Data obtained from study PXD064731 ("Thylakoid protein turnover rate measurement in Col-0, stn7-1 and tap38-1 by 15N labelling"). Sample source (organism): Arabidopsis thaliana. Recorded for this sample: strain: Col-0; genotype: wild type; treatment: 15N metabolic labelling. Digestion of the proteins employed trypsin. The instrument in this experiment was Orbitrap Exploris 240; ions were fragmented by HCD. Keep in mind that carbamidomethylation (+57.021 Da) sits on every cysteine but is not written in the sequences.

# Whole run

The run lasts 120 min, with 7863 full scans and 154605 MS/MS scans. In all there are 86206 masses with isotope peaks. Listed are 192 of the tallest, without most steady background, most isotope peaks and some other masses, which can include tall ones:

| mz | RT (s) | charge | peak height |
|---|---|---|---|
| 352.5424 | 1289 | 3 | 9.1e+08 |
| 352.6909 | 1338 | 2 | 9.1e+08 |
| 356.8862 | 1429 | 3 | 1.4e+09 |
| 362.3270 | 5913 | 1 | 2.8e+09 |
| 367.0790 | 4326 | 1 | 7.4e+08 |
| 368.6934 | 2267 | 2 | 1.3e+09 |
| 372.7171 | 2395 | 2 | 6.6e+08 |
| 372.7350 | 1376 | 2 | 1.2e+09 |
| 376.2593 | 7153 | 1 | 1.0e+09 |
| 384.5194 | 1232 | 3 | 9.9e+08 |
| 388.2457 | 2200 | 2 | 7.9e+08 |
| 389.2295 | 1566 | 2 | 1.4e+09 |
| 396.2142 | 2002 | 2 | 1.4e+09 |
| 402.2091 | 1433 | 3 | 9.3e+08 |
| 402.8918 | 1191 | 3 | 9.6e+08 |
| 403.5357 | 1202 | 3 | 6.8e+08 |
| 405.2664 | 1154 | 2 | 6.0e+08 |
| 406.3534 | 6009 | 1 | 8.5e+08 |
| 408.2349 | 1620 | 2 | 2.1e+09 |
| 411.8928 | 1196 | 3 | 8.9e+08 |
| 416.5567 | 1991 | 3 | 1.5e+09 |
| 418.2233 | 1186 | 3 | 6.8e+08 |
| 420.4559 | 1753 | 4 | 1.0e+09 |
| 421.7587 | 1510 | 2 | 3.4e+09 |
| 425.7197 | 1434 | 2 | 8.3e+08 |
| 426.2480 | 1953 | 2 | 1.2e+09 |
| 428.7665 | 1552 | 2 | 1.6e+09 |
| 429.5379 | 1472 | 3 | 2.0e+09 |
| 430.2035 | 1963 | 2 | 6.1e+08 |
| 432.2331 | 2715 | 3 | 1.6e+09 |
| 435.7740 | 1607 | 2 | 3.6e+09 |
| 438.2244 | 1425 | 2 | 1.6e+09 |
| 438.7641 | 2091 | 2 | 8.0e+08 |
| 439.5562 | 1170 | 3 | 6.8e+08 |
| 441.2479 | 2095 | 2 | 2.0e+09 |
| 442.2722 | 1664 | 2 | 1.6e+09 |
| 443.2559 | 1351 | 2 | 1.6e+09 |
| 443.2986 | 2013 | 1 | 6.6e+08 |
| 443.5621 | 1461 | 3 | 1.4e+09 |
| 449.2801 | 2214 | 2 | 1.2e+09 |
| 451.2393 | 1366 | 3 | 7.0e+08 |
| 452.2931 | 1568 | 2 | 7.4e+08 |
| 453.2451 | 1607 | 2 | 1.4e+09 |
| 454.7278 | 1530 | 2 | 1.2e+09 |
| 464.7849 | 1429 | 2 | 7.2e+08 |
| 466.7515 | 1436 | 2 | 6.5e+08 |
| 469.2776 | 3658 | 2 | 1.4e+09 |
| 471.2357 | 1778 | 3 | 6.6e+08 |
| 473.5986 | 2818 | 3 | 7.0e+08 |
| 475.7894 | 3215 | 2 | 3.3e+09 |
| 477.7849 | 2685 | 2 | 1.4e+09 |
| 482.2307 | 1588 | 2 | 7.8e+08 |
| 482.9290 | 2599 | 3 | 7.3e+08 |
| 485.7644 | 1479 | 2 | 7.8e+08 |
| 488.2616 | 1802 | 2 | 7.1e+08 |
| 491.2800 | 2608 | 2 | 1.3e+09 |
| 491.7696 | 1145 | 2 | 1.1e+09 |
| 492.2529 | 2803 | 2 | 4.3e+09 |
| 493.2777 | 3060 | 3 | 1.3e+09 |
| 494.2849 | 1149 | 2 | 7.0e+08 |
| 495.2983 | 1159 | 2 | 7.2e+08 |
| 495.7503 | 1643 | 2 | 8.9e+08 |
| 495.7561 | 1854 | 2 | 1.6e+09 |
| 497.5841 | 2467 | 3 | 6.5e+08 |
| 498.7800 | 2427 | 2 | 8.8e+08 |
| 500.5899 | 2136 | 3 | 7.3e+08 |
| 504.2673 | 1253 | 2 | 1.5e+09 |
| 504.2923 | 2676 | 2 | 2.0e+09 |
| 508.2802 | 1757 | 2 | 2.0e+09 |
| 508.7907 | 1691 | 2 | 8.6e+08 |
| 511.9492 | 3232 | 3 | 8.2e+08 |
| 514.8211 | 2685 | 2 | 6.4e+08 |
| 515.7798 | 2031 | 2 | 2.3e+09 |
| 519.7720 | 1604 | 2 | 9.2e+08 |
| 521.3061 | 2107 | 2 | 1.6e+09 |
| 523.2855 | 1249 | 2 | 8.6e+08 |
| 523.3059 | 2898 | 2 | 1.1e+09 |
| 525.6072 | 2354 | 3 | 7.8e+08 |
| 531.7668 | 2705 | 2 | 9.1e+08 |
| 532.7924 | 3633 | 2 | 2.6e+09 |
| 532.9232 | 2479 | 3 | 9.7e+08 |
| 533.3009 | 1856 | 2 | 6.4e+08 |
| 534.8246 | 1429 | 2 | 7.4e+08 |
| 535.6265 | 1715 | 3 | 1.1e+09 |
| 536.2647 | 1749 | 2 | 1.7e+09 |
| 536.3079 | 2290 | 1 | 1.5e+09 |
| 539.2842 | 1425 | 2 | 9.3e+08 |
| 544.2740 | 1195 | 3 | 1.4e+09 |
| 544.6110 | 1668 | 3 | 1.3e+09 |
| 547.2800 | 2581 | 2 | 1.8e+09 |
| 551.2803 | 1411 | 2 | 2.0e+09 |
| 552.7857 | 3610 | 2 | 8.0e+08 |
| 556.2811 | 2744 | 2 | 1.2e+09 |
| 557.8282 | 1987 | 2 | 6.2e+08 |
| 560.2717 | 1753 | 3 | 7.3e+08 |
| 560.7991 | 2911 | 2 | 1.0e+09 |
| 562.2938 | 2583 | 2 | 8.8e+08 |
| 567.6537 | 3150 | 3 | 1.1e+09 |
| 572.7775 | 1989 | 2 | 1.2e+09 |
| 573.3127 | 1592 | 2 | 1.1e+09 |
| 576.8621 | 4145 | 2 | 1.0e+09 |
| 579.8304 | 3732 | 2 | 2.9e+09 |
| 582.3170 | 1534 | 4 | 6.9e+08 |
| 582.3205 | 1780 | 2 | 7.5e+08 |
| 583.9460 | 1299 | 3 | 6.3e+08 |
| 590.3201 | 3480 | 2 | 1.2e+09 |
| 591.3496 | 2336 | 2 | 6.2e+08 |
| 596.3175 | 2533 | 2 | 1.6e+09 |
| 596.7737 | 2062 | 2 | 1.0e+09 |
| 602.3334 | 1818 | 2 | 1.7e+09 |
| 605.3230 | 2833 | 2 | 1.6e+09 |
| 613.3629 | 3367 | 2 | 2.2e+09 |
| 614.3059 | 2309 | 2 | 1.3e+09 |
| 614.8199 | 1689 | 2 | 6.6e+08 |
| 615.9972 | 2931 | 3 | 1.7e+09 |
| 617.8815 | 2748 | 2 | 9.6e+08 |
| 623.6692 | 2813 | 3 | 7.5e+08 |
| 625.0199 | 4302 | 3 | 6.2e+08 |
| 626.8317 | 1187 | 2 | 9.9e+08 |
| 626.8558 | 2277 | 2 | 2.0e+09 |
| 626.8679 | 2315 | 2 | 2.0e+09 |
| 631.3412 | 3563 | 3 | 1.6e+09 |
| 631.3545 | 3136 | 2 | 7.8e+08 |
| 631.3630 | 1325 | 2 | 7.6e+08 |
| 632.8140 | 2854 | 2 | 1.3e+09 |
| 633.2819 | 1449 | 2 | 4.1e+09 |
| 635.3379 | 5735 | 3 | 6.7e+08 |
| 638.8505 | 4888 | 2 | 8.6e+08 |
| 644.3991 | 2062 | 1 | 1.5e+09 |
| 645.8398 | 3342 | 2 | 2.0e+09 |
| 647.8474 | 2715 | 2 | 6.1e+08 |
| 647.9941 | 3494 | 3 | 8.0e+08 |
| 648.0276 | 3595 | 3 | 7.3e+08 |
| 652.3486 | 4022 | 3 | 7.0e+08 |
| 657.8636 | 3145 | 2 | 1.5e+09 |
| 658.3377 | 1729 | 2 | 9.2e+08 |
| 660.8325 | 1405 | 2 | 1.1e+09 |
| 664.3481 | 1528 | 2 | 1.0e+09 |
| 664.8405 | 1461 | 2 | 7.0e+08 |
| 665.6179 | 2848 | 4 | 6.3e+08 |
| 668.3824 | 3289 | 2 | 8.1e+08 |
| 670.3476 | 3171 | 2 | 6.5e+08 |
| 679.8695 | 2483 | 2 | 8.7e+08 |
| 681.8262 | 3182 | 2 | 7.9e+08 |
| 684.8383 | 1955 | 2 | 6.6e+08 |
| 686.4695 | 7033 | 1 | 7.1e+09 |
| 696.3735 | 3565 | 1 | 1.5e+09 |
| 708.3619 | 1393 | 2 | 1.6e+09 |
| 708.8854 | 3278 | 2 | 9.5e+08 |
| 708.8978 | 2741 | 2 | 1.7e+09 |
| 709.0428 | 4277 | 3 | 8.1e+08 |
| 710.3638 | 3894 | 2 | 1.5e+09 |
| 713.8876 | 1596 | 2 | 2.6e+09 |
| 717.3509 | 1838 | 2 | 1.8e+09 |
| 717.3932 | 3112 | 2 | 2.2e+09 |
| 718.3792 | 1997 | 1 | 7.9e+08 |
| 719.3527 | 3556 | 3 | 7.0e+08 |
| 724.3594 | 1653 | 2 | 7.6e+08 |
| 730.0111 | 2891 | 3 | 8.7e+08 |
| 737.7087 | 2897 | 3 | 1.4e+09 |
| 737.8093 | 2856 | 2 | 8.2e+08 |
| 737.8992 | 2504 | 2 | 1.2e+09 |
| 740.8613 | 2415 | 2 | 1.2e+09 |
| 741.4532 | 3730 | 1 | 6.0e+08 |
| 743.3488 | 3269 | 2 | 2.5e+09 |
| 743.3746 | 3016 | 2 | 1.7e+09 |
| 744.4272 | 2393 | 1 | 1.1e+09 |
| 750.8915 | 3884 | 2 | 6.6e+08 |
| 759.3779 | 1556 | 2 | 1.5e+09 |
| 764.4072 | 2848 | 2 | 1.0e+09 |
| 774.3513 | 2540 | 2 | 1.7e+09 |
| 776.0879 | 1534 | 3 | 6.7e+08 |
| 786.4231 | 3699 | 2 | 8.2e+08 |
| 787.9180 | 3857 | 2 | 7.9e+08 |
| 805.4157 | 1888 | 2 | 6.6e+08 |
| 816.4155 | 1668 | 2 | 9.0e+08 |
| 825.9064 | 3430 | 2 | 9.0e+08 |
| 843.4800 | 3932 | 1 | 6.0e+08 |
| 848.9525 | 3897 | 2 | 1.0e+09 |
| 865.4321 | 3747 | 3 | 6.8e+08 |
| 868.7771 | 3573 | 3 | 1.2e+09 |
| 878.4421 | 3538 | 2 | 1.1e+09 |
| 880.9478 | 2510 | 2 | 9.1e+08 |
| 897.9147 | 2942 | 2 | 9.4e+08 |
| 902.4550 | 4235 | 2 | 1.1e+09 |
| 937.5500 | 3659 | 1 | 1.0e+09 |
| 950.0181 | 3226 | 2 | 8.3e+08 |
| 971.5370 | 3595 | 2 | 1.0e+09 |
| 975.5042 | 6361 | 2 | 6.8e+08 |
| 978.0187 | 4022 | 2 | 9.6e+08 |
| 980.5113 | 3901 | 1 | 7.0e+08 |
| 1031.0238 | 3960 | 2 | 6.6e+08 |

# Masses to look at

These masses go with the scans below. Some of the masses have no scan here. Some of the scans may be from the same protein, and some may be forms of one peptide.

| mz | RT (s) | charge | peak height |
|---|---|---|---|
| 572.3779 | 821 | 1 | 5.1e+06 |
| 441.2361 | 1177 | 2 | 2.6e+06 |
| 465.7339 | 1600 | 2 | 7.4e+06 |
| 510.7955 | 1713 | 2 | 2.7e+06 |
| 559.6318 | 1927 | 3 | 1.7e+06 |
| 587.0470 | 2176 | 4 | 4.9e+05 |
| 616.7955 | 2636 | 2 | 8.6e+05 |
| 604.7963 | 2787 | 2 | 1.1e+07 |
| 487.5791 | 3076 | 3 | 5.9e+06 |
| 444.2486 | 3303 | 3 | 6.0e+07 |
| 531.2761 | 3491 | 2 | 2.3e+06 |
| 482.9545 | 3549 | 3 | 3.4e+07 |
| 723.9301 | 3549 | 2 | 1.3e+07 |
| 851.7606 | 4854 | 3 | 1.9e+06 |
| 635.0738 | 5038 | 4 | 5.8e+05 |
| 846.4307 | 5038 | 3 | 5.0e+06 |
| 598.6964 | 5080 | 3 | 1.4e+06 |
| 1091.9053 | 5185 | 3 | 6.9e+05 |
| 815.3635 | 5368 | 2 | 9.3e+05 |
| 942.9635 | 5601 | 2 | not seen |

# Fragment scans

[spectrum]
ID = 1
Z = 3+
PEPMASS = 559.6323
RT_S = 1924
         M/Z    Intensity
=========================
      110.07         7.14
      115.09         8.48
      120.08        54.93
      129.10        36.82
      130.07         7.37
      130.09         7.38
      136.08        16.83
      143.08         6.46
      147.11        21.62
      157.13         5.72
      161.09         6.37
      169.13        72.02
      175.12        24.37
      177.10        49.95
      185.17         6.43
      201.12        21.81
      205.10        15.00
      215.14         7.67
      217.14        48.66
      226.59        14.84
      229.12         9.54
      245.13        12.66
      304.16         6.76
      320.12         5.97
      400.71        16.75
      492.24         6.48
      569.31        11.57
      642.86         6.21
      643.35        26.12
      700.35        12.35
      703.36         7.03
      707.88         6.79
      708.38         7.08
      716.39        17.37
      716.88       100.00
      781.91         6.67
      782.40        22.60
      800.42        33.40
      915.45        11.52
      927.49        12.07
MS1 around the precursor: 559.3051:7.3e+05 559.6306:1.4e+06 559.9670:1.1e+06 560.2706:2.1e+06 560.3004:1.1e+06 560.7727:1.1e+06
Labelled peaks: 716.88 y13^2, 120.08 imm. F, 217.14 a2, 643.35 y12^2, 175.12 y1, 782.40 y14^2, 245.13 b2, 927.49 y9, 708.38 y13-H2O^2 13C, 707.88 y13-H2O^2, 304.16 y2
Best candidate: LMFTTRPGTASPIQ(deam)R
Confidence: 0.85

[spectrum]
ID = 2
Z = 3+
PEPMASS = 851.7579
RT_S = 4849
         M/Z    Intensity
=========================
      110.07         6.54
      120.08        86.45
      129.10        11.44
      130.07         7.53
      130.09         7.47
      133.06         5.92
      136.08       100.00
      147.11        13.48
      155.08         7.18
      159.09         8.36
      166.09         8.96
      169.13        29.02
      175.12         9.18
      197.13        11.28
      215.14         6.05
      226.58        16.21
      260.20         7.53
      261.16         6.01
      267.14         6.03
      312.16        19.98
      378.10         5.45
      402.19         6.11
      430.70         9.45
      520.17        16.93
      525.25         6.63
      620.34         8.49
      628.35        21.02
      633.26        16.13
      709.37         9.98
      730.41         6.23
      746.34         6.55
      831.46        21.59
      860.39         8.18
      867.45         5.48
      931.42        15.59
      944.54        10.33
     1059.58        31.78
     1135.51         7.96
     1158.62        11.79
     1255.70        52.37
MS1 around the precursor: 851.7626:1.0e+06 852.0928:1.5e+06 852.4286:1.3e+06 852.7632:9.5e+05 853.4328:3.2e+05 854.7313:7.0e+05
Labelled peaks: 136.08 imm. Y, 120.08 imm. F, 1255.70 y11, 1059.58 y9, 169.13 int PV-CO, 831.46 y7, 628.35 y11^2, 312.16 int PVD, 520.17 b5, 633.26 b6, 931.42 b10, 147.11 y1, 129.10 y1-H2O, 197.13 int PV, 944.54 y8, 860.39 b9, 1135.51 b12, 260.20 y2, 130.09 y1-NH3, 746.34 b7, 730.41 y6, 215.14 int IT, 867.45 y16-NH3^2, 378.10 b3
Best candidate: M(ox)DDAAIIGGAFGYPVDITNNIELK
Confidence: 0.99

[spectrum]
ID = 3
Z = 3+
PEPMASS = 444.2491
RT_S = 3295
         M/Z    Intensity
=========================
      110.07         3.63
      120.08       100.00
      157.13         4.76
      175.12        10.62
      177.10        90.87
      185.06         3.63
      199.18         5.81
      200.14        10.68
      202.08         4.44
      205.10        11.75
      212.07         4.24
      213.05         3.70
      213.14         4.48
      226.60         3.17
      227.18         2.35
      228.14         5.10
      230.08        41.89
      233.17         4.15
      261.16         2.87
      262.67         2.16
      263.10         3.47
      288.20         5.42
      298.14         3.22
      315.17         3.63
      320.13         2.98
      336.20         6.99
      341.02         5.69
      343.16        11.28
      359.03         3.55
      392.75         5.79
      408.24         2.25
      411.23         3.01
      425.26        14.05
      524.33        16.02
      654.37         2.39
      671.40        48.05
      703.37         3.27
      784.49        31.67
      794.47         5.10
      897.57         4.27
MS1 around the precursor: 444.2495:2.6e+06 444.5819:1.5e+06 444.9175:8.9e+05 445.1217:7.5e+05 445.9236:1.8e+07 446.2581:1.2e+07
Labelled peaks: 120.08 imm. F, 177.10 a2, 671.40 y5, 230.08 int DN, 784.49 y6, 524.33 y4, 425.26 y3, 205.10 b2, 343.16 int DNI, 200.14 int NI-CO, 175.12 y1, 336.20 y5^2, 199.18 int II-CO, 392.75 y6^2, 288.20 y2, 228.14 int NI, 213.14 y3^2, 202.08 int DN-CO, 897.57 y7, 233.17 int IF-CO, 110.07 imm. H, 263.10 int FD, 320.13 b3, 261.16 int IF, 654.37 y5-NH3, 227.18 int II, 408.24 y3-NH3, 262.67 y4^2
Best candidate: GFDNIIFVHIR
Confidence: 0.99

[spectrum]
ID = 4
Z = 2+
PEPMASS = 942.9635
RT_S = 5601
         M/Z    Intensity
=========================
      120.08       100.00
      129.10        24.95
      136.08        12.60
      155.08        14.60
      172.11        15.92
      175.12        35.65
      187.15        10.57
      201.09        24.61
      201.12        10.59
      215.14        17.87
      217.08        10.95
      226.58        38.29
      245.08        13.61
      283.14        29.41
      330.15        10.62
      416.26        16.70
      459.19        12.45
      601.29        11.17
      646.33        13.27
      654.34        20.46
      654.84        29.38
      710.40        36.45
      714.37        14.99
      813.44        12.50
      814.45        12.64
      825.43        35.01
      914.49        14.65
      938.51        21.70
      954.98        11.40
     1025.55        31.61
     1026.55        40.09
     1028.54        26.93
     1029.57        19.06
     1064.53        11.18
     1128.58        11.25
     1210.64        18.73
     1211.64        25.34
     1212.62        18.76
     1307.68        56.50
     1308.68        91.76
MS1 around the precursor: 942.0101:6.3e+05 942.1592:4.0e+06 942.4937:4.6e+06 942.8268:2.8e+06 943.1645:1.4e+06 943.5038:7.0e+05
Labelled peaks: 120.08 imm. F, 129.10 y1-H2O
Best candidate: SVSELVEEDVLQMFMK isolated at M+1
Confidence: 0.40
Not ruled out: EDDVTIKHGTQSRENR - 0.05

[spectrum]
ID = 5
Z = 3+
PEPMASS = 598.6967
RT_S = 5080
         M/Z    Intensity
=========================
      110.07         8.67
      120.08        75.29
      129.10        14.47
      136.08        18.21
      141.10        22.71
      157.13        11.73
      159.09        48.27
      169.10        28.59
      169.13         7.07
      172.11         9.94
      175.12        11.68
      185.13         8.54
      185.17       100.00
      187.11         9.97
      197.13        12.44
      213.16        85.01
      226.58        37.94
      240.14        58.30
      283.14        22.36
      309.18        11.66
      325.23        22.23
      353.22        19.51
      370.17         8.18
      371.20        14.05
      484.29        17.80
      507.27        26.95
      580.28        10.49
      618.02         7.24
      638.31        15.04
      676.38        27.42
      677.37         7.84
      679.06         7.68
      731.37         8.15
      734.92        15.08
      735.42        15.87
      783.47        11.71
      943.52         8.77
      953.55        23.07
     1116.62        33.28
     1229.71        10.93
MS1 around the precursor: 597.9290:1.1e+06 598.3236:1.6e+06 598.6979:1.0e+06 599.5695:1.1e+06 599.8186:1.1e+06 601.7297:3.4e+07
Labelled peaks: 185.17 a2, 213.16 b2, 240.14 int PAA, 159.09 imm. W, 1116.62 y9, 169.10 int PA, 953.55 y8, 141.10 int PA-CO, 353.22 int IPAA, 136.08 imm. Y, 484.29 y4, 735.42 y13^2 13C, 734.92 y13^2, 129.10 y1-H2O, 371.20 y3, 157.13 int AI-CO, 1229.71 y10, 110.07 imm. H, 185.13 int AI
Best candidate: LVIPAAIYGLWILSHK
Confidence: 0.99

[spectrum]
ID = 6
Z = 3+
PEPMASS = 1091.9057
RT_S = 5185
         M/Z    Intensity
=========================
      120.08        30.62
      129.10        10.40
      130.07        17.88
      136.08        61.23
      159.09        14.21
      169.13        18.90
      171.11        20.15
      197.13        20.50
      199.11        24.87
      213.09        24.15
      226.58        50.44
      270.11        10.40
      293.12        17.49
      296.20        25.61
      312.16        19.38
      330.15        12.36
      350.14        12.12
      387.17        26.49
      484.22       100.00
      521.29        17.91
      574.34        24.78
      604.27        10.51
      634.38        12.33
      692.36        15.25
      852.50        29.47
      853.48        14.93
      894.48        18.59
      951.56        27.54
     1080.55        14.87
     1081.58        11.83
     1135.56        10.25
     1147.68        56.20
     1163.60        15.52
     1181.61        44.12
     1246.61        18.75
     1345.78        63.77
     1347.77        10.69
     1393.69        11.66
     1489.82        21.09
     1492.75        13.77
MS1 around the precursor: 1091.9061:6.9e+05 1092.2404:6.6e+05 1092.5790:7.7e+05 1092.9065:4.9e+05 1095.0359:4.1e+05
Labelled peaks: 1345.78 y13, 136.08 imm. Y, 1147.68 y11, 1181.61 b10, 120.08 imm. F, 852.50 y8, 951.56 y9, 296.20 b3-H2O, 199.11 int TP, 574.34 y11^2, 213.09 int PD, 1489.82 y15, 197.13 int PV, 171.11 int VA, 312.16 int PDV, 169.13 int PV-CO, 894.48 b8, 521.29 y5, 293.12 int YE, 1163.60 b10-H2O, 1080.55 b9, 159.09 y3-H2O^2, 1492.75 b13, 634.38 y6, 350.14 int YEG, 1393.69 b12, 129.10 y1-H2O
Best candidate: LSLAPFHQWTPDVYEGSPTPVVAFLSVTSK
Confidence: 0.90

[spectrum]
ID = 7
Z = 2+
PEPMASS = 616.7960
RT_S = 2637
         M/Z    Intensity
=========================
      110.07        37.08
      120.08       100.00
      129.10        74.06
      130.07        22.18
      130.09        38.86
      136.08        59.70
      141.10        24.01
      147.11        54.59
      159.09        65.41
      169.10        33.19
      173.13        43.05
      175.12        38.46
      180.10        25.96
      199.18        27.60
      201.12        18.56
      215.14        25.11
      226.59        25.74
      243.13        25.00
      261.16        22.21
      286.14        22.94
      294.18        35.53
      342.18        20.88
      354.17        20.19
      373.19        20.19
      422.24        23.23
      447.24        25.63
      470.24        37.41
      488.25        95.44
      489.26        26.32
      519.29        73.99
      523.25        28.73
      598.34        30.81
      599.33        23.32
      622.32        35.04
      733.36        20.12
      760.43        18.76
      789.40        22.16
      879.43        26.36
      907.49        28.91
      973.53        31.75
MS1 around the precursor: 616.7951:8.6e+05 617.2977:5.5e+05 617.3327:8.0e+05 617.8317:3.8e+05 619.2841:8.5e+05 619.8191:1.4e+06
Labelled peaks: 120.08 imm. F, 488.25 y8-NH3^2, 129.10 y1-H2O, 147.11 y1, 130.09 y1-NH3, 294.18 y2, 622.32 y5, 523.25 y4, 879.43 y7, 342.18 int QVN, 354.17 b3, 733.36 y6-NH3
Best candidate: (pyro)-QEIEQVNDFK
Confidence: 0.99

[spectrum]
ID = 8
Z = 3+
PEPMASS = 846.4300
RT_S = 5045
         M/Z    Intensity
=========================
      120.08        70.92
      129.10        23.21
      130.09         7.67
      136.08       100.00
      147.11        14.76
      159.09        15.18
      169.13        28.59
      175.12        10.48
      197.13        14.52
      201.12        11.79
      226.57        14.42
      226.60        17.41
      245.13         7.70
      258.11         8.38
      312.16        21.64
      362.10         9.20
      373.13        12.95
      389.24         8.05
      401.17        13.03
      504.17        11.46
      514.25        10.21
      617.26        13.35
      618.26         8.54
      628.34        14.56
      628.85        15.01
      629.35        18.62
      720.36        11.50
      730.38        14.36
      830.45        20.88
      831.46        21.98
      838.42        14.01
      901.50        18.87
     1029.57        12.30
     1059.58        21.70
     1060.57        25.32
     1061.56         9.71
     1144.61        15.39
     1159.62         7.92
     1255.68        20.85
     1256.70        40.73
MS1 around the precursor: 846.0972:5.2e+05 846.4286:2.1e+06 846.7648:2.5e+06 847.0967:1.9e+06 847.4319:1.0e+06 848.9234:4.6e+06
Compared with scan 2, this peptide measures about 15.98 Da lighter. Recurring here: that scan's y1, y7, y9, y11 and y11^2. Moved by the same mass: scan 2's b6 to 617.26.
Labelled peaks: 136.08 imm. Y, 120.08 imm. F, 169.13 int PV-CO, 1060.57 y9 13C, 129.10 y1-H2O, 831.46 y7, 1059.58 y9, 312.16 int PVD, 1255.68 y11, 629.35 y11^2 13C2, 628.85 y11^2 13C, 147.11 y1, 628.34 y11^2, 197.13 int PV, 617.26 b6, 373.13 int DDAA, 504.17 b5, 362.10 b3, 258.11 int DAA, 389.24 y3, 130.09 y1-NH3
Best candidate: MDDAAIIGGAFGYPVDITNNIELK
Confidence: 0.90

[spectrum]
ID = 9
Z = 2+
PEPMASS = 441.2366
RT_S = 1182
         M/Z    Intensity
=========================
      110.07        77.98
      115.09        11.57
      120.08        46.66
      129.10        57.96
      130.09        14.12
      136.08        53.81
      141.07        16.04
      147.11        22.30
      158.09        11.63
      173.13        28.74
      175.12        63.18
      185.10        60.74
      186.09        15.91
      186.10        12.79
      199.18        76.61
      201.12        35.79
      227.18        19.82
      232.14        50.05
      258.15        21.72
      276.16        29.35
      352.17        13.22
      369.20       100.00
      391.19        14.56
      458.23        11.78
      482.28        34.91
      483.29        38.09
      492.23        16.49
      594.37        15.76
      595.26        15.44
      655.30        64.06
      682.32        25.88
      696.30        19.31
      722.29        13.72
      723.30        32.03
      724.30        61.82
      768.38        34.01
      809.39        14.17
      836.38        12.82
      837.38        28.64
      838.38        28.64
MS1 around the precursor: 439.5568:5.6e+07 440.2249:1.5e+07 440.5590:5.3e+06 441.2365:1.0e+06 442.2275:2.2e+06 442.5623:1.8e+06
Labelled peaks: 199.18 a2, 655.30 y5, 129.10 y1-H2O, 136.08 imm. Y, 768.38 y6, 276.16 y2, 147.11 y1, 258.15 y2-H2O, 227.18 b2, 492.23 y4, 391.19 y3, 130.09 y1-NH3
Best candidate: ILYTDEK
Confidence: 0.99

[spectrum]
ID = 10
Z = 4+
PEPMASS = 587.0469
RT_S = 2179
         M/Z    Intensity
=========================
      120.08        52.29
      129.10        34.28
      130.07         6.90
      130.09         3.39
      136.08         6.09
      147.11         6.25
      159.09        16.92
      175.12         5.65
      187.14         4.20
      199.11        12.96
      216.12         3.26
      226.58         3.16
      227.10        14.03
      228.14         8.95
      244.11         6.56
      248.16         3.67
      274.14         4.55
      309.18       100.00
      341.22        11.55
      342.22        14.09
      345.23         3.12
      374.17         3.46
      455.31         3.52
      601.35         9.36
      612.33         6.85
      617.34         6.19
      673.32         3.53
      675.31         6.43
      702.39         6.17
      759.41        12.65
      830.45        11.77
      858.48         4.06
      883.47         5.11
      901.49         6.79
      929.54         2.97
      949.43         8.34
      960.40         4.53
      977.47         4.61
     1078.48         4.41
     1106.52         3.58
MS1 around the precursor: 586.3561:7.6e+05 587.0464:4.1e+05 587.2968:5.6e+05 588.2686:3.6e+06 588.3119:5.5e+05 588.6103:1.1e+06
Labelled peaks: 129.10 y1-H2O, 159.09 imm. W, 675.31 y12^2, 147.11 y1, 617.34 y5, 883.47 b7, 977.47 y9, 1106.52 y10, 130.09 y1-NH3
Best candidate: LKPTQEWIGWESDSAPMNKK
Confidence: 0.90
Likely interfering peptide: KDPGTIFVAGATGQAGIR, 3+, precursor 586.99. Ions: 175.12 y1, 345.23 y3, 601.35 y6, 612.33 b6, 702.39 y7, 759.41 b7, 830.45 y9, 901.49 y10

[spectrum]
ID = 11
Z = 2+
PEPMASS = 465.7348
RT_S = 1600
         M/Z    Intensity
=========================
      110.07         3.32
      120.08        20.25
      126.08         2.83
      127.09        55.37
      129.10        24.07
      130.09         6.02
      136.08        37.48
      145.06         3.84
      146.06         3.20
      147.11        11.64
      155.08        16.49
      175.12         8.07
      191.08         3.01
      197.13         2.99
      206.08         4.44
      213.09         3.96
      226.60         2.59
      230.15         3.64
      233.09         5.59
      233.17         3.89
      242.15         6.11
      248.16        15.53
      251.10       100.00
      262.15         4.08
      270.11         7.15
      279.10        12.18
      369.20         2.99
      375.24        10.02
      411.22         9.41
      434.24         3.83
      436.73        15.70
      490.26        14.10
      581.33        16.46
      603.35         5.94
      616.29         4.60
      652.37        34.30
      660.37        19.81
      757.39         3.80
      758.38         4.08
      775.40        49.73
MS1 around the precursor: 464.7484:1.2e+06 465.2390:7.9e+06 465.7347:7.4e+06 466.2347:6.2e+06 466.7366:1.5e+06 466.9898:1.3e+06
Labelled peaks: 251.10 a2, 136.08 imm. Y, 652.37 y6, 129.10 y1-H2O, 581.33 y5, 248.16 y2, 279.10 b2, 147.11 y1, 411.22 y3, 242.15 int AGL, 130.09 y1-NH3, 230.15 y2-H2O
Best candidate: DYAGLYTK
Confidence: 0.99

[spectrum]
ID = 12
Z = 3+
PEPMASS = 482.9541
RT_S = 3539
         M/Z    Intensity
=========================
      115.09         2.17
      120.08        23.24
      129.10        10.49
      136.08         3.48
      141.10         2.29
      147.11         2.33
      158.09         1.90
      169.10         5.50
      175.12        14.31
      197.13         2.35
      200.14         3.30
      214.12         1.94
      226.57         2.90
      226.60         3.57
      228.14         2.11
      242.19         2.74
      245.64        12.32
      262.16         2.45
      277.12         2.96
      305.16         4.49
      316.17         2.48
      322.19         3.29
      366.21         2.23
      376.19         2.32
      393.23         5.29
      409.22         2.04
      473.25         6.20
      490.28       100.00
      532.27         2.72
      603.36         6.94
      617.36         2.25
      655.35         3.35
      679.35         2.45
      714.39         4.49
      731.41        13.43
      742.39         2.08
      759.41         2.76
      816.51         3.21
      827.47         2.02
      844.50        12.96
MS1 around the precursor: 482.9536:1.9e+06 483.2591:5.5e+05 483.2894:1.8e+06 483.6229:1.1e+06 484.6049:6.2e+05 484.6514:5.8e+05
Labelled peaks: 490.28 y4, 120.08 imm. F, 175.12 y1, 731.41 b6, 844.50 b7, 245.64 y4^2, 603.36 y5, 473.25 y4-NH3, 169.10 int PA, 393.23 y3, 714.39 b6-NH3, 305.16 y2-NH3, 200.14 int NI-CO, 322.19 y2, 816.51 a7, 277.12 int FE, 242.19 b2, 316.17 int PAF, 141.10 int PA-CO, 617.36 b5, 366.21 b6^2, 228.14 int NI, 827.47 b7-NH3, 214.12 int VN, 158.09 y1-NH3
Best candidate: IKFEVNIIPAFR
Confidence: 0.98

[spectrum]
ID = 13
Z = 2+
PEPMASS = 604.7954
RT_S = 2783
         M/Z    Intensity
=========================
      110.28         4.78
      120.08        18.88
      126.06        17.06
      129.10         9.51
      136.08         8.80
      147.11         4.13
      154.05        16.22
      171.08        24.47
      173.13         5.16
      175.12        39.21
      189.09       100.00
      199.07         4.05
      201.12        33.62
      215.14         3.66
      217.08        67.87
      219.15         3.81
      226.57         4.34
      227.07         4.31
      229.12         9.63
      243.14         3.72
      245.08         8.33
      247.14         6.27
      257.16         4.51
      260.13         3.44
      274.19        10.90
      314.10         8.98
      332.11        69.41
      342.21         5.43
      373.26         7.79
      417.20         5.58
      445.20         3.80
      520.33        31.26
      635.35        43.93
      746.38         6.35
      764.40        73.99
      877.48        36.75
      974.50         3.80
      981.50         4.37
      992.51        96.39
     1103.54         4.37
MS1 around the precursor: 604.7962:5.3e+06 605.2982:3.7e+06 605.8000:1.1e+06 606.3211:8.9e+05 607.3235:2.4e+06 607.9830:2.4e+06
Labelled peaks: 189.09 a2, 992.51 y8, 764.40 y6, 332.11 b3, 217.08 b2, 635.35 y5, 175.12 y1, 877.48 y7, 201.12 int DL-CO, 520.33 y4, 120.08 imm. F, 274.19 y2, 229.12 int DL, 314.10 b3-H2O, 245.08 int ED, 373.26 y3, 746.38 y6-H2O, 247.14 int FV, 417.20 a4, 257.16 y2-NH3, 1103.54 y9-H2O, 227.07 int ED-H2O, 199.07 b2-H2O, 219.15 int FV-CO, 974.50 y8-H2O, 445.20 b4, 243.14 int LE, 215.14 int LE-CO
Best candidate: SEDLEDFVVR
Confidence: 0.99

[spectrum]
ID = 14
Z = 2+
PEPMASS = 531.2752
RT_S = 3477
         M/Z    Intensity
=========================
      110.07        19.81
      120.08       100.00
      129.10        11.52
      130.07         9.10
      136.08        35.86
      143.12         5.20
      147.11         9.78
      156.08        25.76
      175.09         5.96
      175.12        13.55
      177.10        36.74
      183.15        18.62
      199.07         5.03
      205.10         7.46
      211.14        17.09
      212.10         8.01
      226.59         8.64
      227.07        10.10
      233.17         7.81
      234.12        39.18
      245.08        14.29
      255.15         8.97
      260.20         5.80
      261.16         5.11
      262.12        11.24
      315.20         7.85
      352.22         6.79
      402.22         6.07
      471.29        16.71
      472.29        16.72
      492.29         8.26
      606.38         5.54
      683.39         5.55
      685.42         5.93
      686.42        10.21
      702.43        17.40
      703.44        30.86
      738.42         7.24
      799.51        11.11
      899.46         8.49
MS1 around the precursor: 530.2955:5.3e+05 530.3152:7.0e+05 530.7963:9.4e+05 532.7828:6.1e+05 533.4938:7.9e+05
Labelled peaks: 120.08 imm. F, 177.10 a2, 156.08 y1, 110.07 imm. H, 255.15 y2, 205.10 b2, 402.22 y3
Best candidate: GFDNIIFVH
Confidence: 0.45

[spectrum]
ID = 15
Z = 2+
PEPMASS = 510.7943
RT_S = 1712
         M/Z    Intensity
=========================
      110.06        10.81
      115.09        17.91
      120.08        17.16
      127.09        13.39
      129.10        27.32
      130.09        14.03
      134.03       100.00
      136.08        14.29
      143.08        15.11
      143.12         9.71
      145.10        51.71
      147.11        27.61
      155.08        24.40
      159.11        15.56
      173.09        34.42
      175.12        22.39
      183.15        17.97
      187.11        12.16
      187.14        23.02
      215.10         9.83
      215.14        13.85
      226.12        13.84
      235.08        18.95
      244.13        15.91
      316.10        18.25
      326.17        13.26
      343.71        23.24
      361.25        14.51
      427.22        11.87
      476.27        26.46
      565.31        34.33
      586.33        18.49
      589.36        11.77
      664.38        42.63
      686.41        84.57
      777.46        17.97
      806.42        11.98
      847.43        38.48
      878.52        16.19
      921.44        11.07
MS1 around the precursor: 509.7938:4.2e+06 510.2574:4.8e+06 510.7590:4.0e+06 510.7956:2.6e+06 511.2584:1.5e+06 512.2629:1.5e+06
Labelled peaks: 664.38 y5, 565.31 y4, 175.12 y1, 777.46 y6, 115.09 a2, 878.52 y7, 244.13 b3, 143.08 b2, 136.08 imm. Y, 226.12 b3-H2O
Best candidate: AATLVQVYR
Confidence: 0.99

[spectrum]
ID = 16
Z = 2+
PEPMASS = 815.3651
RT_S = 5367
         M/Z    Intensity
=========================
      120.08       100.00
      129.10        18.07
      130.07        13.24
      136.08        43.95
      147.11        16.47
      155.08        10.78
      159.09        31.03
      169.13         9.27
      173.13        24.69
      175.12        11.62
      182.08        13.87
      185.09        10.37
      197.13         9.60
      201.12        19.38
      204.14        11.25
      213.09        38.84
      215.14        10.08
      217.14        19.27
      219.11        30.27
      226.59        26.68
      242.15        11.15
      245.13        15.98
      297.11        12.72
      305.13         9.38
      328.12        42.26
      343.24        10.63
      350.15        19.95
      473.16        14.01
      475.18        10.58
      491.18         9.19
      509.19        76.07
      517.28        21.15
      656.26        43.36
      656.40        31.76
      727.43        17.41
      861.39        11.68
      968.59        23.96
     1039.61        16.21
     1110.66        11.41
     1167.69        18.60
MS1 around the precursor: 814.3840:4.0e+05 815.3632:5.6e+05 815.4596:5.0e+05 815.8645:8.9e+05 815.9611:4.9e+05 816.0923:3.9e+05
Labelled peaks: 120.08 imm. F, 509.19 y4, 136.08 imm. Y, 656.26 y5, 328.12 int PDD, 473.16 b4, 182.08 y1, 297.11 y2, 475.18 int FPDD, 491.18 y4-H2O
Best candidate: DNQDLQFIFPDDY
Confidence: 0.99
Likely interfering peptide: FAMLGAAGAIAPEILGK, 2+, precursor 815.47. Ions: 147.11 y1, 204.14 y2, 219.11 b2, 350.15 b3, 656.40 y6, 727.43 y7, 1110.66 y12

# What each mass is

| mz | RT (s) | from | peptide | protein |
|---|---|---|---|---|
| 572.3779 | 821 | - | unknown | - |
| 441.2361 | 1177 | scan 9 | ILYTDEK | PAP12 |
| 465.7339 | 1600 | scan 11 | DYAGLYTK | ndhB2 |
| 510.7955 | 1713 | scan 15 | AATLVQVYR | Uncharacterized protein (Q9FMR8) |
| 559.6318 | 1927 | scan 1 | LMFTTRPGTASPIQ(deam)R | PAP12 |
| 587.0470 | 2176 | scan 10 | LKPTQEWIGWESDSAPMNKK | Uncharacterized protein (Q9FMR8) |
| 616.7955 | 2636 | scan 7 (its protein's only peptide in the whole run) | (pyro)-QEIEQVNDFK | NFYC1 (or a close relative) (rests on one peptide) |
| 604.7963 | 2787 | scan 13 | SEDLEDFVVR | Uncharacterized protein (Q9FMR8) |
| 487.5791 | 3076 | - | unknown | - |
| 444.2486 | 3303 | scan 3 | GFDNIIFVHIR | PAP12 |
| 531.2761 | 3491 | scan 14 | GFDNIIFVH (only a guess) | PAP12, if the peptide is right |
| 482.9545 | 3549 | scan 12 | IKFEVNIIPAFR | PAP12 |
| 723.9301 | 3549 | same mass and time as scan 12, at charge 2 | IKFEVNIIPAFR | PAP12 |
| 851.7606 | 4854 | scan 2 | M(ox)DDAAIIGGAFGYPVDITNNIELK | PAP12 |
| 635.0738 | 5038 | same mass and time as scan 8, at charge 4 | MDDAAIIGGAFGYPVDITNNIELK | PAP12 |
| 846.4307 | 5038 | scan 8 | MDDAAIIGGAFGYPVDITNNIELK | PAP12 |
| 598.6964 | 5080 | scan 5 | LVIPAAIYGLWILSHK | Uncharacterized protein (Q9FMR8) |
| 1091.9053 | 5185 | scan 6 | LSLAPFHQWTPDVYEGSPTPVVAFLSVTSK | ndhB2 |
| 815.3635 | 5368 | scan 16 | DNQDLQFIFPDDY | Uncharacterized protein (Q9FMR8) |
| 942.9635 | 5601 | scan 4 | SVSELVEEDVLQMFMK isolated at M+1 (only a guess) | Uncharacterized protein (Q9FMR8), if the peptide is right |

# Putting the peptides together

- Scans 1, 2, 3, 8, 9 and 12: 5 peptides of Probable plastid-lipid-associated protein 12, chloroplastic (PAP12, Q8LAP6). These scans cover residues 128-142, 331-342, 361-391 and 397-407 of its 409 residues. Scan 14 may belong here too.
- Scans 5, 10, 13, 15 and 16: 5 peptides of Uncharacterized protein (Q9FMR8). These scans cover residues 125-144, 224-233, 247-262 and 285-306 of its 306 residues. Scan 4 may belong here too.
- Scans 6 and 11: 2 peptides of NAD(P)H-quinone oxidoreductase subunit 2 B, chloroplastic (ndhB2, P0CC33). These scans cover residues 244-273 and 383-390 of its 512 residues.